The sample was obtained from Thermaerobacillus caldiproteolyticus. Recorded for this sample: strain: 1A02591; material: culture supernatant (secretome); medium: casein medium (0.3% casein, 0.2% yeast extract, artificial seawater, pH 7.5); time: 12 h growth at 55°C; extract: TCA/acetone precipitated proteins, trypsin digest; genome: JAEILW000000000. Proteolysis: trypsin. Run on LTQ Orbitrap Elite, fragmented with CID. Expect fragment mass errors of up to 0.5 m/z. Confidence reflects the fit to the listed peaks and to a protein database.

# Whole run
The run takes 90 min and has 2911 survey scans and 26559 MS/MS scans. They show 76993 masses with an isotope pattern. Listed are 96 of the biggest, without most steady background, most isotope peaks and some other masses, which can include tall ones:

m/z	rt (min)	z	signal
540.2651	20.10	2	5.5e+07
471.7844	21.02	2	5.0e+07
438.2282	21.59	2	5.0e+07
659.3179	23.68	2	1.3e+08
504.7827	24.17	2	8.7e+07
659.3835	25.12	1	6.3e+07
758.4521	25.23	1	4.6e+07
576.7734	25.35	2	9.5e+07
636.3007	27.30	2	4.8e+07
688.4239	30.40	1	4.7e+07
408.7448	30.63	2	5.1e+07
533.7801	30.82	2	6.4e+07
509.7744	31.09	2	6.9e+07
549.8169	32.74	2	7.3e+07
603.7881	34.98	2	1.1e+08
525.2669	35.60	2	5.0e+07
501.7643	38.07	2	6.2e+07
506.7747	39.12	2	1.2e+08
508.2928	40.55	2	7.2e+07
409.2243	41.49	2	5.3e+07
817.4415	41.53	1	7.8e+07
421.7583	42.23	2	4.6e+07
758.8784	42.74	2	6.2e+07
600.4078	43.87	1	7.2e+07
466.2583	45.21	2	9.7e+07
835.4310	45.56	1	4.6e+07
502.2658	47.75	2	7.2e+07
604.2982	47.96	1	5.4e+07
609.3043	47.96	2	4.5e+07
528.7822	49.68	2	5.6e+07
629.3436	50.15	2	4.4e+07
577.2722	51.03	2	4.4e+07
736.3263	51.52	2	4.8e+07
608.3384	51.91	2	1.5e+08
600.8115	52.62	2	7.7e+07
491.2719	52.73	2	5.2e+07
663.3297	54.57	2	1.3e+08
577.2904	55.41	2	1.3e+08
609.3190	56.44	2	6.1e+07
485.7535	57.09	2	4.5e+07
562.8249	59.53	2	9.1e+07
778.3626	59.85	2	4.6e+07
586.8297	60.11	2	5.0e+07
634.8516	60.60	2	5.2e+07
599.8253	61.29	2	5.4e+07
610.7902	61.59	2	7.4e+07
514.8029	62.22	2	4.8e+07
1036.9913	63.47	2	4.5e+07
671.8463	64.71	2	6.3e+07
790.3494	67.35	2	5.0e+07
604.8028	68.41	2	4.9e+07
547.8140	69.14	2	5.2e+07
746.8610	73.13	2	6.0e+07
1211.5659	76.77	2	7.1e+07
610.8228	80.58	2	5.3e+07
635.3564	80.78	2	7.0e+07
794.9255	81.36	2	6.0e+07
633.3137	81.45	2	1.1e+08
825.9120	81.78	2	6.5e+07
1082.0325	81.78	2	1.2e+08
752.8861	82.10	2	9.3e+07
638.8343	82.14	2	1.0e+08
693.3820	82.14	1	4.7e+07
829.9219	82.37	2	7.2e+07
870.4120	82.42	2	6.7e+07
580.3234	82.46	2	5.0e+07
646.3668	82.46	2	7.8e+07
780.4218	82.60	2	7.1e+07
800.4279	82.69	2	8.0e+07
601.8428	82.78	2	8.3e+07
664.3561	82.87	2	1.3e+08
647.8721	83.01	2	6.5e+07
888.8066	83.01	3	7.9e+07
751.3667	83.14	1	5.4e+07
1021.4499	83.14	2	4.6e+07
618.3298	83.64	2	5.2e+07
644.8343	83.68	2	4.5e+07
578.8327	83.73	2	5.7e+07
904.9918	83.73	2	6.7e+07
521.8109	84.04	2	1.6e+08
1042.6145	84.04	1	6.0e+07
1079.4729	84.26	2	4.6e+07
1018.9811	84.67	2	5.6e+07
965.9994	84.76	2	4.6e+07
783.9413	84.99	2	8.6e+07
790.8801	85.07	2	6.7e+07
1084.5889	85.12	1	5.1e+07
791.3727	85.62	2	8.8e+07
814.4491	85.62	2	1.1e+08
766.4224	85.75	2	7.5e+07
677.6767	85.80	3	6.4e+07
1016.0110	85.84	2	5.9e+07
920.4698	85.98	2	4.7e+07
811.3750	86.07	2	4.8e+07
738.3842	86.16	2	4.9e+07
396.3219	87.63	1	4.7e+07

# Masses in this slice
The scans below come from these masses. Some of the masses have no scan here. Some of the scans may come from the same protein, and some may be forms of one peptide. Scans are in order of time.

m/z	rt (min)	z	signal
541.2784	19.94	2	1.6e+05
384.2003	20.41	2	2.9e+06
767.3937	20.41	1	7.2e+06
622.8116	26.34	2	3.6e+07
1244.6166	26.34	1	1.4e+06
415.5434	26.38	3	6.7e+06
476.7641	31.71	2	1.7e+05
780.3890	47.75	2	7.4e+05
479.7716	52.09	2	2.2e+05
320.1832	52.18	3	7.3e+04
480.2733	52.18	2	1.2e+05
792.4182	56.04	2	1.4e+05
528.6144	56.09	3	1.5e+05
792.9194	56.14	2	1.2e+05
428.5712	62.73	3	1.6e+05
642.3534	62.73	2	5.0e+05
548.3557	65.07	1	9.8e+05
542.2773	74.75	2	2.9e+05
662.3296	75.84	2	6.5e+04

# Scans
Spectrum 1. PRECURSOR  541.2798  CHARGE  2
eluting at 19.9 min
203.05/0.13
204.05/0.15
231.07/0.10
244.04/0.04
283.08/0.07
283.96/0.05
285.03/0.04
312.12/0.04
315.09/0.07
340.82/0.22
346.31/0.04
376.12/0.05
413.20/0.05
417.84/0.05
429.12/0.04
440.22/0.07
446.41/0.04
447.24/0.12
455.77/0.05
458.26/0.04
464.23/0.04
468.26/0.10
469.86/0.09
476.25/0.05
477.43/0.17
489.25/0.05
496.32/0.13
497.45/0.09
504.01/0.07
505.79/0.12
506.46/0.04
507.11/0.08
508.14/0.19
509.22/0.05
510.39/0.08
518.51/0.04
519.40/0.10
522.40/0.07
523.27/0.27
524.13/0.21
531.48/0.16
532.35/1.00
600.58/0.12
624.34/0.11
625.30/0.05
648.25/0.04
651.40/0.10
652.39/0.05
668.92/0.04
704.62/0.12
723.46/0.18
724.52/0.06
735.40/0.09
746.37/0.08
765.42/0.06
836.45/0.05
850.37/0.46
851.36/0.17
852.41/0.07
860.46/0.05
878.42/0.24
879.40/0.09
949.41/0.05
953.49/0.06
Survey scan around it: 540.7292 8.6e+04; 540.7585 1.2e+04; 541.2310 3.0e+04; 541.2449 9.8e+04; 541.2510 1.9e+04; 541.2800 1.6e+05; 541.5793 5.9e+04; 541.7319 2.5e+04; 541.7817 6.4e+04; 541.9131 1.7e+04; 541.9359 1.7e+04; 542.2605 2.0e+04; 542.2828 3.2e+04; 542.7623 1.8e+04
Ranked matches:
#1 AGTEVKYEGK | 99%
Protein: Co-chaperonin GroES (groES, A0A7V9ZA58, Thermaerobacillus caldiproteolyticus)
Explained peaks:
y2: 204.05
y4: 496.32
y5: 624.34
y6: 723.46
y8: 953.49
y8(2+): 477.43
y9(2+): 505.79
b5: 458.26
b8: 878.42
y3-H2O: 315.09
b5-H2O: 440.22
b8-H2O: 860.46
a8: 850.37
b9(2+) or y8-H2O(2+): 468.26
p-H2O(2+): 532.35
y5 iso1: 625.30
y6 iso1: 724.52
b8 iso1: 879.40

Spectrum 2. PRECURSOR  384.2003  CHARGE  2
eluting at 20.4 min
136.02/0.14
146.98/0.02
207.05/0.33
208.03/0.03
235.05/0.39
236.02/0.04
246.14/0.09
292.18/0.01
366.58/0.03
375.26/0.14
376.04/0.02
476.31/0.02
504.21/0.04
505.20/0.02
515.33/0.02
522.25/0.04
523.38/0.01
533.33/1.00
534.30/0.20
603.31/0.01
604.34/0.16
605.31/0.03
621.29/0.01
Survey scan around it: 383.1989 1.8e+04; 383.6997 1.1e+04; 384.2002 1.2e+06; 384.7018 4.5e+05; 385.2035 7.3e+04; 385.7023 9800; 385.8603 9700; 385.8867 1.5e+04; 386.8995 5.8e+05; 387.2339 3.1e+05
Ranked matches:
#1 YAGTEVK | 99%
Protein: Co-chaperonin GroES (groES, A0A7V9ZA58, Thermaerobacillus caldiproteolyticus)
Explained peaks:
y2: 246.14
y5: 533.33
y6: 604.34
b2: 235.05
b3: 292.18
b5: 522.25
b6: 621.29
y5-H2O: 515.33
b5-H2O: 504.21
b6-H2O: 603.31
a2: 207.05
b5 iso1: 523.38
y5 iso1: 534.30
y6 iso1: 605.31

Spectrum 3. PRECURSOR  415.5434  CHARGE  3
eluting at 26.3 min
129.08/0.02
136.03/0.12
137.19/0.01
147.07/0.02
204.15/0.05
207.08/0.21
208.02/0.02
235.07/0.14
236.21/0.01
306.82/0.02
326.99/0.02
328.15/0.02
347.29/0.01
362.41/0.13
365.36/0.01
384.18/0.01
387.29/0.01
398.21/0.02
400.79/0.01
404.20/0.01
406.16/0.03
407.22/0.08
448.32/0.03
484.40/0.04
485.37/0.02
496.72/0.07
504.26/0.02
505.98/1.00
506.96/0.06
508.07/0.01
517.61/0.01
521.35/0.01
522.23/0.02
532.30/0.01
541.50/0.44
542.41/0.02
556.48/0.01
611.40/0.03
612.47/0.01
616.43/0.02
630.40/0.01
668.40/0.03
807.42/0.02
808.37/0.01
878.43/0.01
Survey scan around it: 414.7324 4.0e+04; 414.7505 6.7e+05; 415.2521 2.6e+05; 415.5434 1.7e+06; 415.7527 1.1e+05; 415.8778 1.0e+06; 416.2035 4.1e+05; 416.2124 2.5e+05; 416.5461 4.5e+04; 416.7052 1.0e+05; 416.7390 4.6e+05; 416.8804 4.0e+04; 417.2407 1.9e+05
Ranked matches:
#1 YAGTEVKYEGK | 99%
Protein: Co-chaperonin GroES (groES, A0A7V9ZA58, Thermaerobacillus caldiproteolyticus)
Explained peaks:
y2: 204.15
y6(2+): 362.41
y9(2+): 505.98
y10(2+): 541.50
b2: 235.07
b5: 522.23
y1-H2O: 129.08
y9-H2O(2+): 496.72
a2: 207.08
immonium Y: 136.03

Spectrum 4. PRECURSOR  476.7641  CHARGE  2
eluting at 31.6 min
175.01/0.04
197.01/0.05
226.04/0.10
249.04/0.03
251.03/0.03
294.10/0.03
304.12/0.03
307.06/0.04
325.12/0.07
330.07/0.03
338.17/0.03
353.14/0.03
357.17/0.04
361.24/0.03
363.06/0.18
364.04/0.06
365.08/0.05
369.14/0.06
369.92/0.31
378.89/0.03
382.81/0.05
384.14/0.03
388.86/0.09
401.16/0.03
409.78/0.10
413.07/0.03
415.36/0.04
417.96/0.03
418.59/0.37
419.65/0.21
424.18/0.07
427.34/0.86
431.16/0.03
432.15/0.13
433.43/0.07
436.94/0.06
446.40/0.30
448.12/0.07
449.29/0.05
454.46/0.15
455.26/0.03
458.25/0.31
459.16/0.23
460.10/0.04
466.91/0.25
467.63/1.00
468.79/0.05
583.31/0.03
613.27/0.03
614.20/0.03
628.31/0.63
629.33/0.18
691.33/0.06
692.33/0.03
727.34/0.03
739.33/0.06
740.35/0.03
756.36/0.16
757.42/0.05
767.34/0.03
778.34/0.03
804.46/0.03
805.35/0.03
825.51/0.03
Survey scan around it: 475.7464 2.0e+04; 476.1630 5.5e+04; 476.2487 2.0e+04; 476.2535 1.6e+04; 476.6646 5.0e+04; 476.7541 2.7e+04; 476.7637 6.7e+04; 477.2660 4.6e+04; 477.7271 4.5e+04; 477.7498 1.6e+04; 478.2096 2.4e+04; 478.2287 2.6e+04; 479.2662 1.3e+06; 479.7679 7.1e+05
Ranked matches:
#1 VPQPINER | 99%
Protein: Precorrin-6A/cobalt-precorrin-6A reductase (HNR31_002708, A0A7V9Z8D3, Thermaerobacillus caldiproteolyticus)
Explained peaks:
y1: 175.01
y2: 304.12
y5: 628.31
y6: 756.36
y7(2+): 427.34
b2: 197.01
b3: 325.12
b7: 778.34
y3-NH3: 401.16
y6-NH3: 739.33
b3-H2O: 307.06
p-H2O(2+): 467.63
y5 iso1: 629.33
y6-NH3 iso1: 740.35
y6 iso1: 757.42

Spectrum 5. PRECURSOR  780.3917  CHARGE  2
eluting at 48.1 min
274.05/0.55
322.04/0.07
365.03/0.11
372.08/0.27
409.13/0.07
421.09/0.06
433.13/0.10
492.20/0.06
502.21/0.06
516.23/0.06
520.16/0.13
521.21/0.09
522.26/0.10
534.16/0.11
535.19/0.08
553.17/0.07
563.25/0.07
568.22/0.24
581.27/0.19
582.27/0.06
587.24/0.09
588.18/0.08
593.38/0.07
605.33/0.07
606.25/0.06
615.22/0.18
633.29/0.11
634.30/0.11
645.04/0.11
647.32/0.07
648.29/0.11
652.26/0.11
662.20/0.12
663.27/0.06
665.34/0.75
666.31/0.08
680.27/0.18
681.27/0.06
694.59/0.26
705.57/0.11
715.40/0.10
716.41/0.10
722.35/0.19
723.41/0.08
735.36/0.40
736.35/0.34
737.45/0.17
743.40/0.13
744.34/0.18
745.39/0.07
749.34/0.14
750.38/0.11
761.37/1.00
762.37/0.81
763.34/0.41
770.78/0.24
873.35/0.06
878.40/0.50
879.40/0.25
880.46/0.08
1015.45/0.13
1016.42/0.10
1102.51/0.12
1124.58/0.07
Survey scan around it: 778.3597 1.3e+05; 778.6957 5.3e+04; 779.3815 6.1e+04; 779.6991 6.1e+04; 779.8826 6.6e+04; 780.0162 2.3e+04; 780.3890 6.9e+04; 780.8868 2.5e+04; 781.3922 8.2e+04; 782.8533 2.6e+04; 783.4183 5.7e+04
Ranked matches:
#1 AVVDASHPFAEEASK as its M+2 isotope | 90%
Protein: Precorrin-6A/cobalt-precorrin-6A reductase (HNR31_002708, A0A7V9Z8D3, Thermaerobacillus caldiproteolyticus)
Explained peaks:
y5: 563.25
y8: 878.40
y9: 1015.45
y10: 1102.51
y11(2+): 587.24
y12(2+): 645.04
y13(2+): 694.59
b7: 680.27
b11: 1124.58
b7-H2O: 662.20
b7-H2O iso1: 663.27
b7 iso1: 681.27
y8 iso1: 879.40
y9 iso1: 1016.42

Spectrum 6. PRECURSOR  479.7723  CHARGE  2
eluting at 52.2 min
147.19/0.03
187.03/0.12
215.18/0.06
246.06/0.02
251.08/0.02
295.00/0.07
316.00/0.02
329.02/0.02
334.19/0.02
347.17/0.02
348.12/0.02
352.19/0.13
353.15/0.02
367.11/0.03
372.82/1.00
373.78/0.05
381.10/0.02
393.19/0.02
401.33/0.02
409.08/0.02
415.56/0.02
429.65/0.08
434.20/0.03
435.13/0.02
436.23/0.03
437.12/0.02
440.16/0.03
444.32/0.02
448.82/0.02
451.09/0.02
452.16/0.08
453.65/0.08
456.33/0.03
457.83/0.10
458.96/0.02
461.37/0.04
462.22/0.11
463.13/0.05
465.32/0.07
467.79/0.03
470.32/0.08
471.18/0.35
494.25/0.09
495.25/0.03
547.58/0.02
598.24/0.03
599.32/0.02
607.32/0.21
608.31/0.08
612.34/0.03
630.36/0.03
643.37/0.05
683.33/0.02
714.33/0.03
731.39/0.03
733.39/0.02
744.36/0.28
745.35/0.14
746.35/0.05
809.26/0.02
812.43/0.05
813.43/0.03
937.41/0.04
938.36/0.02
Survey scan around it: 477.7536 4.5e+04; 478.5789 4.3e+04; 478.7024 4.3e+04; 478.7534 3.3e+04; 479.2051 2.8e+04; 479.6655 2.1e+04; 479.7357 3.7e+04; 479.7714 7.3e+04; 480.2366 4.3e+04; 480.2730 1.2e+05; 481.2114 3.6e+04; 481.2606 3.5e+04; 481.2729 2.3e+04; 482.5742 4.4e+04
Ranked matches:
#1 TLHIFAEK | 99%
Protein: Precorrin-6A/cobalt-precorrin-6A reductase (HNR31_002708, A0A7V9Z8D3, Thermaerobacillus caldiproteolyticus)
Explained peaks:
y1: 147.19
y3: 347.17
y4: 494.25
y5: 607.32
y6: 744.36
y6(2+): 372.82
y7(2+): 429.65
b2: 215.18
b3: 352.19
b4: 465.32
b5: 612.34
b6: 683.33
b7: 812.43
b3-H2O: 334.19
a2: 187.03
p-H2O(2+): 471.18
b3 iso1: 353.15
y4 iso1: 495.25
y5 iso1: 608.31
y6 iso1: 745.35
b7 iso1: 813.43

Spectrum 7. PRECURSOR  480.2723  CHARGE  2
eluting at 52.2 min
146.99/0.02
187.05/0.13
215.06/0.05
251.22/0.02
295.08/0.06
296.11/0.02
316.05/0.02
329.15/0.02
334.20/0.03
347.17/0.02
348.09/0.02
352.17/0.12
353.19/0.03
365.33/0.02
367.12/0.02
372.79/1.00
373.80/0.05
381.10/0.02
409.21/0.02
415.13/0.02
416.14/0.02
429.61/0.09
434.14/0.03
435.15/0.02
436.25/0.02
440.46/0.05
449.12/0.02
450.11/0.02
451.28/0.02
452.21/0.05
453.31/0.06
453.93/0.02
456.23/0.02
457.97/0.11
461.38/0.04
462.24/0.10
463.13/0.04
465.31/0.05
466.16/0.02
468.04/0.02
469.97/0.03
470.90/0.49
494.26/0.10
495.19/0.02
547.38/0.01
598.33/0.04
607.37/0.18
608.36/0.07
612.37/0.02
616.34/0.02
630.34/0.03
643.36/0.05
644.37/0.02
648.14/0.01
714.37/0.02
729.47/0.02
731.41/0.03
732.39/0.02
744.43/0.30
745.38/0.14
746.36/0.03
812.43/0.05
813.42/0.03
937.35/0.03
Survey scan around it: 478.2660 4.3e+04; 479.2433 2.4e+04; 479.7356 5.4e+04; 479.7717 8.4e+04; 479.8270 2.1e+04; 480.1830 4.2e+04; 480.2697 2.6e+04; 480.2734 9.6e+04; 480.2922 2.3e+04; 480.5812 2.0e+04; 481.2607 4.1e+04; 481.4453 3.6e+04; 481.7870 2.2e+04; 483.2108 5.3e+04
Ranked matches:
#1 TLHIFAEK as its M+1 isotope | 99%
Protein: Precorrin-6A/cobalt-precorrin-6A reductase (HNR31_002708, A0A7V9Z8D3, Thermaerobacillus caldiproteolyticus)
Explained peaks:
y3: 347.17
y4: 494.26
y5: 607.37
y6: 744.43
y6(2+): 372.79
y7(2+): 429.61
b2: 215.06
b3: 352.17
b4: 465.31
b5: 612.37
b7: 812.43
b3-H2O: 334.20
a2: 187.05
p-H2O(2+): 470.90
b3 iso1: 353.19
b4 iso1: 466.16
y4 iso1: 495.19
y5 iso1: 608.36
y6 iso1: 745.38
b7 iso1: 813.42

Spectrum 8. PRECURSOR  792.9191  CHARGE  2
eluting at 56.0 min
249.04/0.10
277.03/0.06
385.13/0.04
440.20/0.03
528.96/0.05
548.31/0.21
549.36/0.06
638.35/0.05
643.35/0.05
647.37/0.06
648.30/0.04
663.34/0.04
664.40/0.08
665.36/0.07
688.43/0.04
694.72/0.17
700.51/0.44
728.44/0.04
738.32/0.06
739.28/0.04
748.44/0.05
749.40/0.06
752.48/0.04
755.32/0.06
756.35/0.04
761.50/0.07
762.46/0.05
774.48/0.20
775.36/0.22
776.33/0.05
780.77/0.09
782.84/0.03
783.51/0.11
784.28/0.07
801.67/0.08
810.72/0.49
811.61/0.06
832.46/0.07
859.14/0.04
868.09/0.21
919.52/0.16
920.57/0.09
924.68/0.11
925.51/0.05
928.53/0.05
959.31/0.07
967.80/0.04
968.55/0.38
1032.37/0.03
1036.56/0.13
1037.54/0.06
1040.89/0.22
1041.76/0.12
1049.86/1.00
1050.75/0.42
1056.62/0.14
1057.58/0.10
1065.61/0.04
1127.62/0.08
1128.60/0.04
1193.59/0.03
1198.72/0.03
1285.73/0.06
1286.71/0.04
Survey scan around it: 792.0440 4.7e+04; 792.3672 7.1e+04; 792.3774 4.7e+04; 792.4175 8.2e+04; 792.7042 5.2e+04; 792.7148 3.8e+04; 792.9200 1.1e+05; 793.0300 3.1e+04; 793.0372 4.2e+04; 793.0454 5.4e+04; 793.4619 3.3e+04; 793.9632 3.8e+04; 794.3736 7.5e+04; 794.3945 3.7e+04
Ranked matches:
#1 NAISAAHSANVPYIR as its M+1 isotope | 99%
Protein: Precorrin-6A/cobalt-precorrin-6A reductase (HNR31_002708, A0A7V9Z8D3, Thermaerobacillus caldiproteolyticus)
Explained peaks:
y4: 548.31
y6: 761.50
y7: 832.46
y8: 919.52
y9: 1056.62
y9(2+): 528.96
y10: 1127.62
y11: 1198.72
y12: 1285.73
y12(2+): 643.35
b7: 665.36
b8: 752.48
b11: 1036.56
b5-NH3: 440.20
p-H2O(2+): 783.51
y4 iso1: 549.36
y8 iso1: 920.57
b11 iso1: 1037.54
y9 iso1: 1057.58
y10 iso1: 1128.60
y12 iso1: 1286.71

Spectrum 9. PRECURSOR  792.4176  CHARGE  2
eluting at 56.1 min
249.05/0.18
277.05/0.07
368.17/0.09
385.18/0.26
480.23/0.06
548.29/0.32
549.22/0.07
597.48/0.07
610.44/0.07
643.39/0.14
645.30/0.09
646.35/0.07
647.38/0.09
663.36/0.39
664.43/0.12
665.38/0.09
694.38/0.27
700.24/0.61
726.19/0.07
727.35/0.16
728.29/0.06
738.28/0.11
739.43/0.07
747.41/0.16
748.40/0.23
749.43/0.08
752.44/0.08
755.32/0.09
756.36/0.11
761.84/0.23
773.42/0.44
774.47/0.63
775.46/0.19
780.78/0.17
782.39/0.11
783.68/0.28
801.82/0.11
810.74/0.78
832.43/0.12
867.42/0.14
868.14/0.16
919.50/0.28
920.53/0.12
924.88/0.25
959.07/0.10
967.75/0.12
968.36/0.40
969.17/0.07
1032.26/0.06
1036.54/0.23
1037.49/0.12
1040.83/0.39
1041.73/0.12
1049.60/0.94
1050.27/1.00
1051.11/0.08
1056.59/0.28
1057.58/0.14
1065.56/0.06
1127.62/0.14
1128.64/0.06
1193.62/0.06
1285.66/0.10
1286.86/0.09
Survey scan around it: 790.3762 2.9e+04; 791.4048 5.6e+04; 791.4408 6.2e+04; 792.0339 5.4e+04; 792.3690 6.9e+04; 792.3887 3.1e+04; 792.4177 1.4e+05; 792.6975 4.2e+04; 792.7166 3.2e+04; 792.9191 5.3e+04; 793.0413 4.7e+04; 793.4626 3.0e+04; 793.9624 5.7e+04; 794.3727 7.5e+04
Ranked matches:
#1 NAISAAHSANVPYIR | 99%
Protein: Precorrin-6A/cobalt-precorrin-6A reductase (HNR31_002708, A0A7V9Z8D3, Thermaerobacillus caldiproteolyticus)
Explained peaks:
y4: 548.29
y5: 647.38
y7: 832.43
y9: 1056.59
y10: 1127.62
y12: 1285.66
y12(2+): 643.39
y13(2+): 700.24
b7: 665.38
b8: 752.44
b11: 1036.54
b4-H2O: 368.17
y8 or b10-H2O: 919.50
p-H2O(2+): 783.68
y4 iso1: 549.22
b11 iso1: 1037.49
y9 iso1: 1057.58
y10 iso1: 1128.64
y12 iso1: 1286.86

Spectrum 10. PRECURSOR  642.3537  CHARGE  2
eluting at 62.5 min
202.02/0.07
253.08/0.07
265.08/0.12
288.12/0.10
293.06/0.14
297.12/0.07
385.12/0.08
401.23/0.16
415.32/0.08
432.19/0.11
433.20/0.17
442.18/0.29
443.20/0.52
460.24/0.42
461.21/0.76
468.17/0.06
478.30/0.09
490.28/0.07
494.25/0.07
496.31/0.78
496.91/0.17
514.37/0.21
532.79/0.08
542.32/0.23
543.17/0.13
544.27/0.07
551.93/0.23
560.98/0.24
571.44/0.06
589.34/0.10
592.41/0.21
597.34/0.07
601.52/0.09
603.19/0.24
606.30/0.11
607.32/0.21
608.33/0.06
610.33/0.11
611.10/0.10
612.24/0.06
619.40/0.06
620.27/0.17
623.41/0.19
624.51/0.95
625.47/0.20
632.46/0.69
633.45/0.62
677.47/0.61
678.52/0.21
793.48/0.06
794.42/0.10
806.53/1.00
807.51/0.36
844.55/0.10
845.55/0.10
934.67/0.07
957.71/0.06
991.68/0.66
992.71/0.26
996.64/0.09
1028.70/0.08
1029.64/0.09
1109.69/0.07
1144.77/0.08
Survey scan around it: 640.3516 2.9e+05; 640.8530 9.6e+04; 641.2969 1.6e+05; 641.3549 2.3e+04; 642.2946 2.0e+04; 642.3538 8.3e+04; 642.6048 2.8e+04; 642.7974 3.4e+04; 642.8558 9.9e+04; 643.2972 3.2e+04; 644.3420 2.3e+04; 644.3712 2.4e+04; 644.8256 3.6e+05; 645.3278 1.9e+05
Ranked matches:
#1 YEGKEYLILR | 99%
Protein: Co-chaperonin GroES (groES, A0A7V9ZA58, Thermaerobacillus caldiproteolyticus)
Explained peaks:
y2: 288.12
y3: 401.23
y4: 514.37
y5: 677.47
y6: 806.53
y7: 934.67
y8: 991.68
y9(2+): 560.98
b2: 293.06
b4: 478.30
b5: 607.32
b8: 996.64
b9: 1109.69
b4-H2O: 460.24
b4-NH3: 461.21
b5-H2O: 589.34
a2: 265.08
y8(2+) or y4-H2O: 496.31
b5 iso1: 608.33
y5 iso1: 678.52
y6 iso1: 807.51
y8 iso1: 992.71

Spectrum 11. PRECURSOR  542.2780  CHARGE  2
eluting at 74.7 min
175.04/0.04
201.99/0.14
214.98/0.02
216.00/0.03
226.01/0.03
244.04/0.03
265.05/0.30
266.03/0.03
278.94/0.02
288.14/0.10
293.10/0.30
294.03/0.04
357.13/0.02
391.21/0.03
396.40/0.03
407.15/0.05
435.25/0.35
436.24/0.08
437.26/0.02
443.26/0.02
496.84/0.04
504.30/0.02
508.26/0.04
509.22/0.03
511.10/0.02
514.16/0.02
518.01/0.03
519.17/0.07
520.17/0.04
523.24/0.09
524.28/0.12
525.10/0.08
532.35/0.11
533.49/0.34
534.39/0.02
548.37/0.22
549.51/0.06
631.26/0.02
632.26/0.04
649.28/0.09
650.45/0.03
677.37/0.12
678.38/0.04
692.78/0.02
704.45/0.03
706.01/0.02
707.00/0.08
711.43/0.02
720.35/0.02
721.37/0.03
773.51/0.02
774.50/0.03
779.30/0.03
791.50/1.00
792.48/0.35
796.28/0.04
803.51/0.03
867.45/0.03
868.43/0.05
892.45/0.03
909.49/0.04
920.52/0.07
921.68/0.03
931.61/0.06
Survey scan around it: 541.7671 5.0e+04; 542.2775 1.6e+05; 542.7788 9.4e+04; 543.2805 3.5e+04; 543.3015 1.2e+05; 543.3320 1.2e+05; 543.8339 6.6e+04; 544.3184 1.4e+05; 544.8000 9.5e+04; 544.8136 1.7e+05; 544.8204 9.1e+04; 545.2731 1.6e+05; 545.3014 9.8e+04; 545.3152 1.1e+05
Ranked matches:
#1 DKYIEM(ox)IR | 85%
Protein: ABC-2 type transport system permease protein (HNR31_003354, A0A7W0C0Y7, Thermaerobacillus caldiproteolyticus)
Explained peaks:
y1: 175.04
y2: 288.14
y3: 435.25
y5: 677.37
b2: 244.04
b3: 407.15
b5: 649.28
b6: 796.28
b7: 909.49
b2-H2O: 226.01
b5-H2O: 631.26
b5-NH3: 632.26
b6-NH3: 779.30
b7-NH3: 892.45
p-H2O(2+): 533.49
y3 iso1: 436.24
b5 iso1: 650.45
y5 iso1: 678.38

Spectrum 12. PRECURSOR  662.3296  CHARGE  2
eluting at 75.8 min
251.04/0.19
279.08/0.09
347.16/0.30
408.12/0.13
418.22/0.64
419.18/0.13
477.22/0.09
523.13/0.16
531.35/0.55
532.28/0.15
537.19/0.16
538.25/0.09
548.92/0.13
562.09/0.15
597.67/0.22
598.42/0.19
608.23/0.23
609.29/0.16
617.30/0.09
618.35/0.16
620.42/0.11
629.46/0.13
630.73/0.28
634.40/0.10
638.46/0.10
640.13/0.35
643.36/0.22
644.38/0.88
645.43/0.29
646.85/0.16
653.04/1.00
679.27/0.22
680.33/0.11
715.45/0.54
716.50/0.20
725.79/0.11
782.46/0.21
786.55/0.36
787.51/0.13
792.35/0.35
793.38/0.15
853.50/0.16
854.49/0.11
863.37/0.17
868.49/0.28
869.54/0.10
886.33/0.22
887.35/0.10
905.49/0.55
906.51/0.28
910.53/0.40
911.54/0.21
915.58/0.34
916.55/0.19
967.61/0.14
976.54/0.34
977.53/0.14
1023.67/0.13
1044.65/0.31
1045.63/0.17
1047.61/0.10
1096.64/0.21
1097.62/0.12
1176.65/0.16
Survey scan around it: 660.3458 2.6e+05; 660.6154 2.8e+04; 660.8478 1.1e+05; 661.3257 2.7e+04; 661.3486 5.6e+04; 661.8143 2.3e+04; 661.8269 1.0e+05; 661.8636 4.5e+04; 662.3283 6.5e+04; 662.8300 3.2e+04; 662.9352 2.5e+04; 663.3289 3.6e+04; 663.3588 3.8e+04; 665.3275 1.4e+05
Ranked matches:
#1 DYEEAALLAAEK as its M+1 isotope | 99%
Protein: Precorrin-6A/cobalt-precorrin-6A reductase (HNR31_002708, A0A7V9Z8D3, Thermaerobacillus caldiproteolyticus)
Explained peaks:
y3: 347.16
y4: 418.22
y5: 531.35
y6: 644.38
y7: 715.45
y8: 786.55
y9: 915.58
y10: 1044.65
b2: 279.08
b3: 408.12
b4: 537.19
b5: 608.23
b6: 679.27
b7: 792.35
b8: 905.49
b9: 976.54
b10: 1047.61
b11: 1176.65
a2: 251.04
p-H2O(2+): 653.04
y4 iso1: 419.18
y5 iso1: 532.28
y6 iso1: 645.43
b6 iso1: 680.33
y7 iso1: 716.50
y8 iso1: 787.51
b7 iso1: 793.38
b8 iso1: 906.51
y9 iso1: 916.55
b9 iso1: 977.53
y10 iso1: 1045.63

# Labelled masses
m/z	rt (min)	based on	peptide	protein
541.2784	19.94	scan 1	AGTEVKYEGK	groES
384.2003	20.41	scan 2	YAGTEVK	groES
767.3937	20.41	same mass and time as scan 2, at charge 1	YAGTEVK	groES
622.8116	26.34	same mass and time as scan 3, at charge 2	YAGTEVKYEGK	groES
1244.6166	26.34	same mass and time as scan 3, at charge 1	YAGTEVKYEGK	groES
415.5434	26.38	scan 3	YAGTEVKYEGK	groES
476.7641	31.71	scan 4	VPQPINER	Precorrin-6A/cobalt-precorrin-6A reductase (A0A7V9Z8D3)
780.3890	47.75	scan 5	AVVDASHPFAEEASK as its M+2 isotope	Precorrin-6A/cobalt-precorrin-6A reductase (A0A7V9Z8D3)
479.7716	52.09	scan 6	TLHIFAEK	Precorrin-6A/cobalt-precorrin-6A reductase (A0A7V9Z8D3)
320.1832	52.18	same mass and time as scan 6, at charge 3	TLHIFAEK	Precorrin-6A/cobalt-precorrin-6A reductase (A0A7V9Z8D3)
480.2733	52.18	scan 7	TLHIFAEK as its M+1 isotope	Precorrin-6A/cobalt-precorrin-6A reductase (A0A7V9Z8D3)
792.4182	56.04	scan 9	NAISAAHSANVPYIR	Precorrin-6A/cobalt-precorrin-6A reductase (A0A7V9Z8D3)
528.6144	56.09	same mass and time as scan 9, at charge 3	NAISAAHSANVPYIR	Precorrin-6A/cobalt-precorrin-6A reductase (A0A7V9Z8D3)
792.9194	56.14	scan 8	NAISAAHSANVPYIR as its M+1 isotope	Precorrin-6A/cobalt-precorrin-6A reductase (A0A7V9Z8D3)
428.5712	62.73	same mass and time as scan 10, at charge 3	YEGKEYLILR	groES
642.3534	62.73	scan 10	YEGKEYLILR	groES
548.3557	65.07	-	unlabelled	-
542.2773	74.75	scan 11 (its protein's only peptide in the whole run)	DKYIEM(ox)IR	ABC-2 type transport system permease protein (A0A7W0C0Y7) (rests on one peptide)
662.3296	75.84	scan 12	DYEEAALLAAEK as its M+1 isotope	Precorrin-6A/cobalt-precorrin-6A reductase (A0A7V9Z8D3)

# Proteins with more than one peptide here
- Scans 1, 2, 3 and 10: 4 peptides of Co-chaperonin GroES (groES, A0A7V9ZA58, Thermaerobacillus caldiproteolyticus). These scans cover residues 69-85 of its 94 residues.
- Scans 4, 5, 6, 7, 8, 9 and 12: 5 peptides of Precorrin-6A/cobalt-precorrin-6A reductase (HNR31_002708, A0A7V9Z8D3, Thermaerobacillus caldiproteolyticus). These scans cover residues 66-95, 113-124, 136-143 and 253-260 of its 261 residues.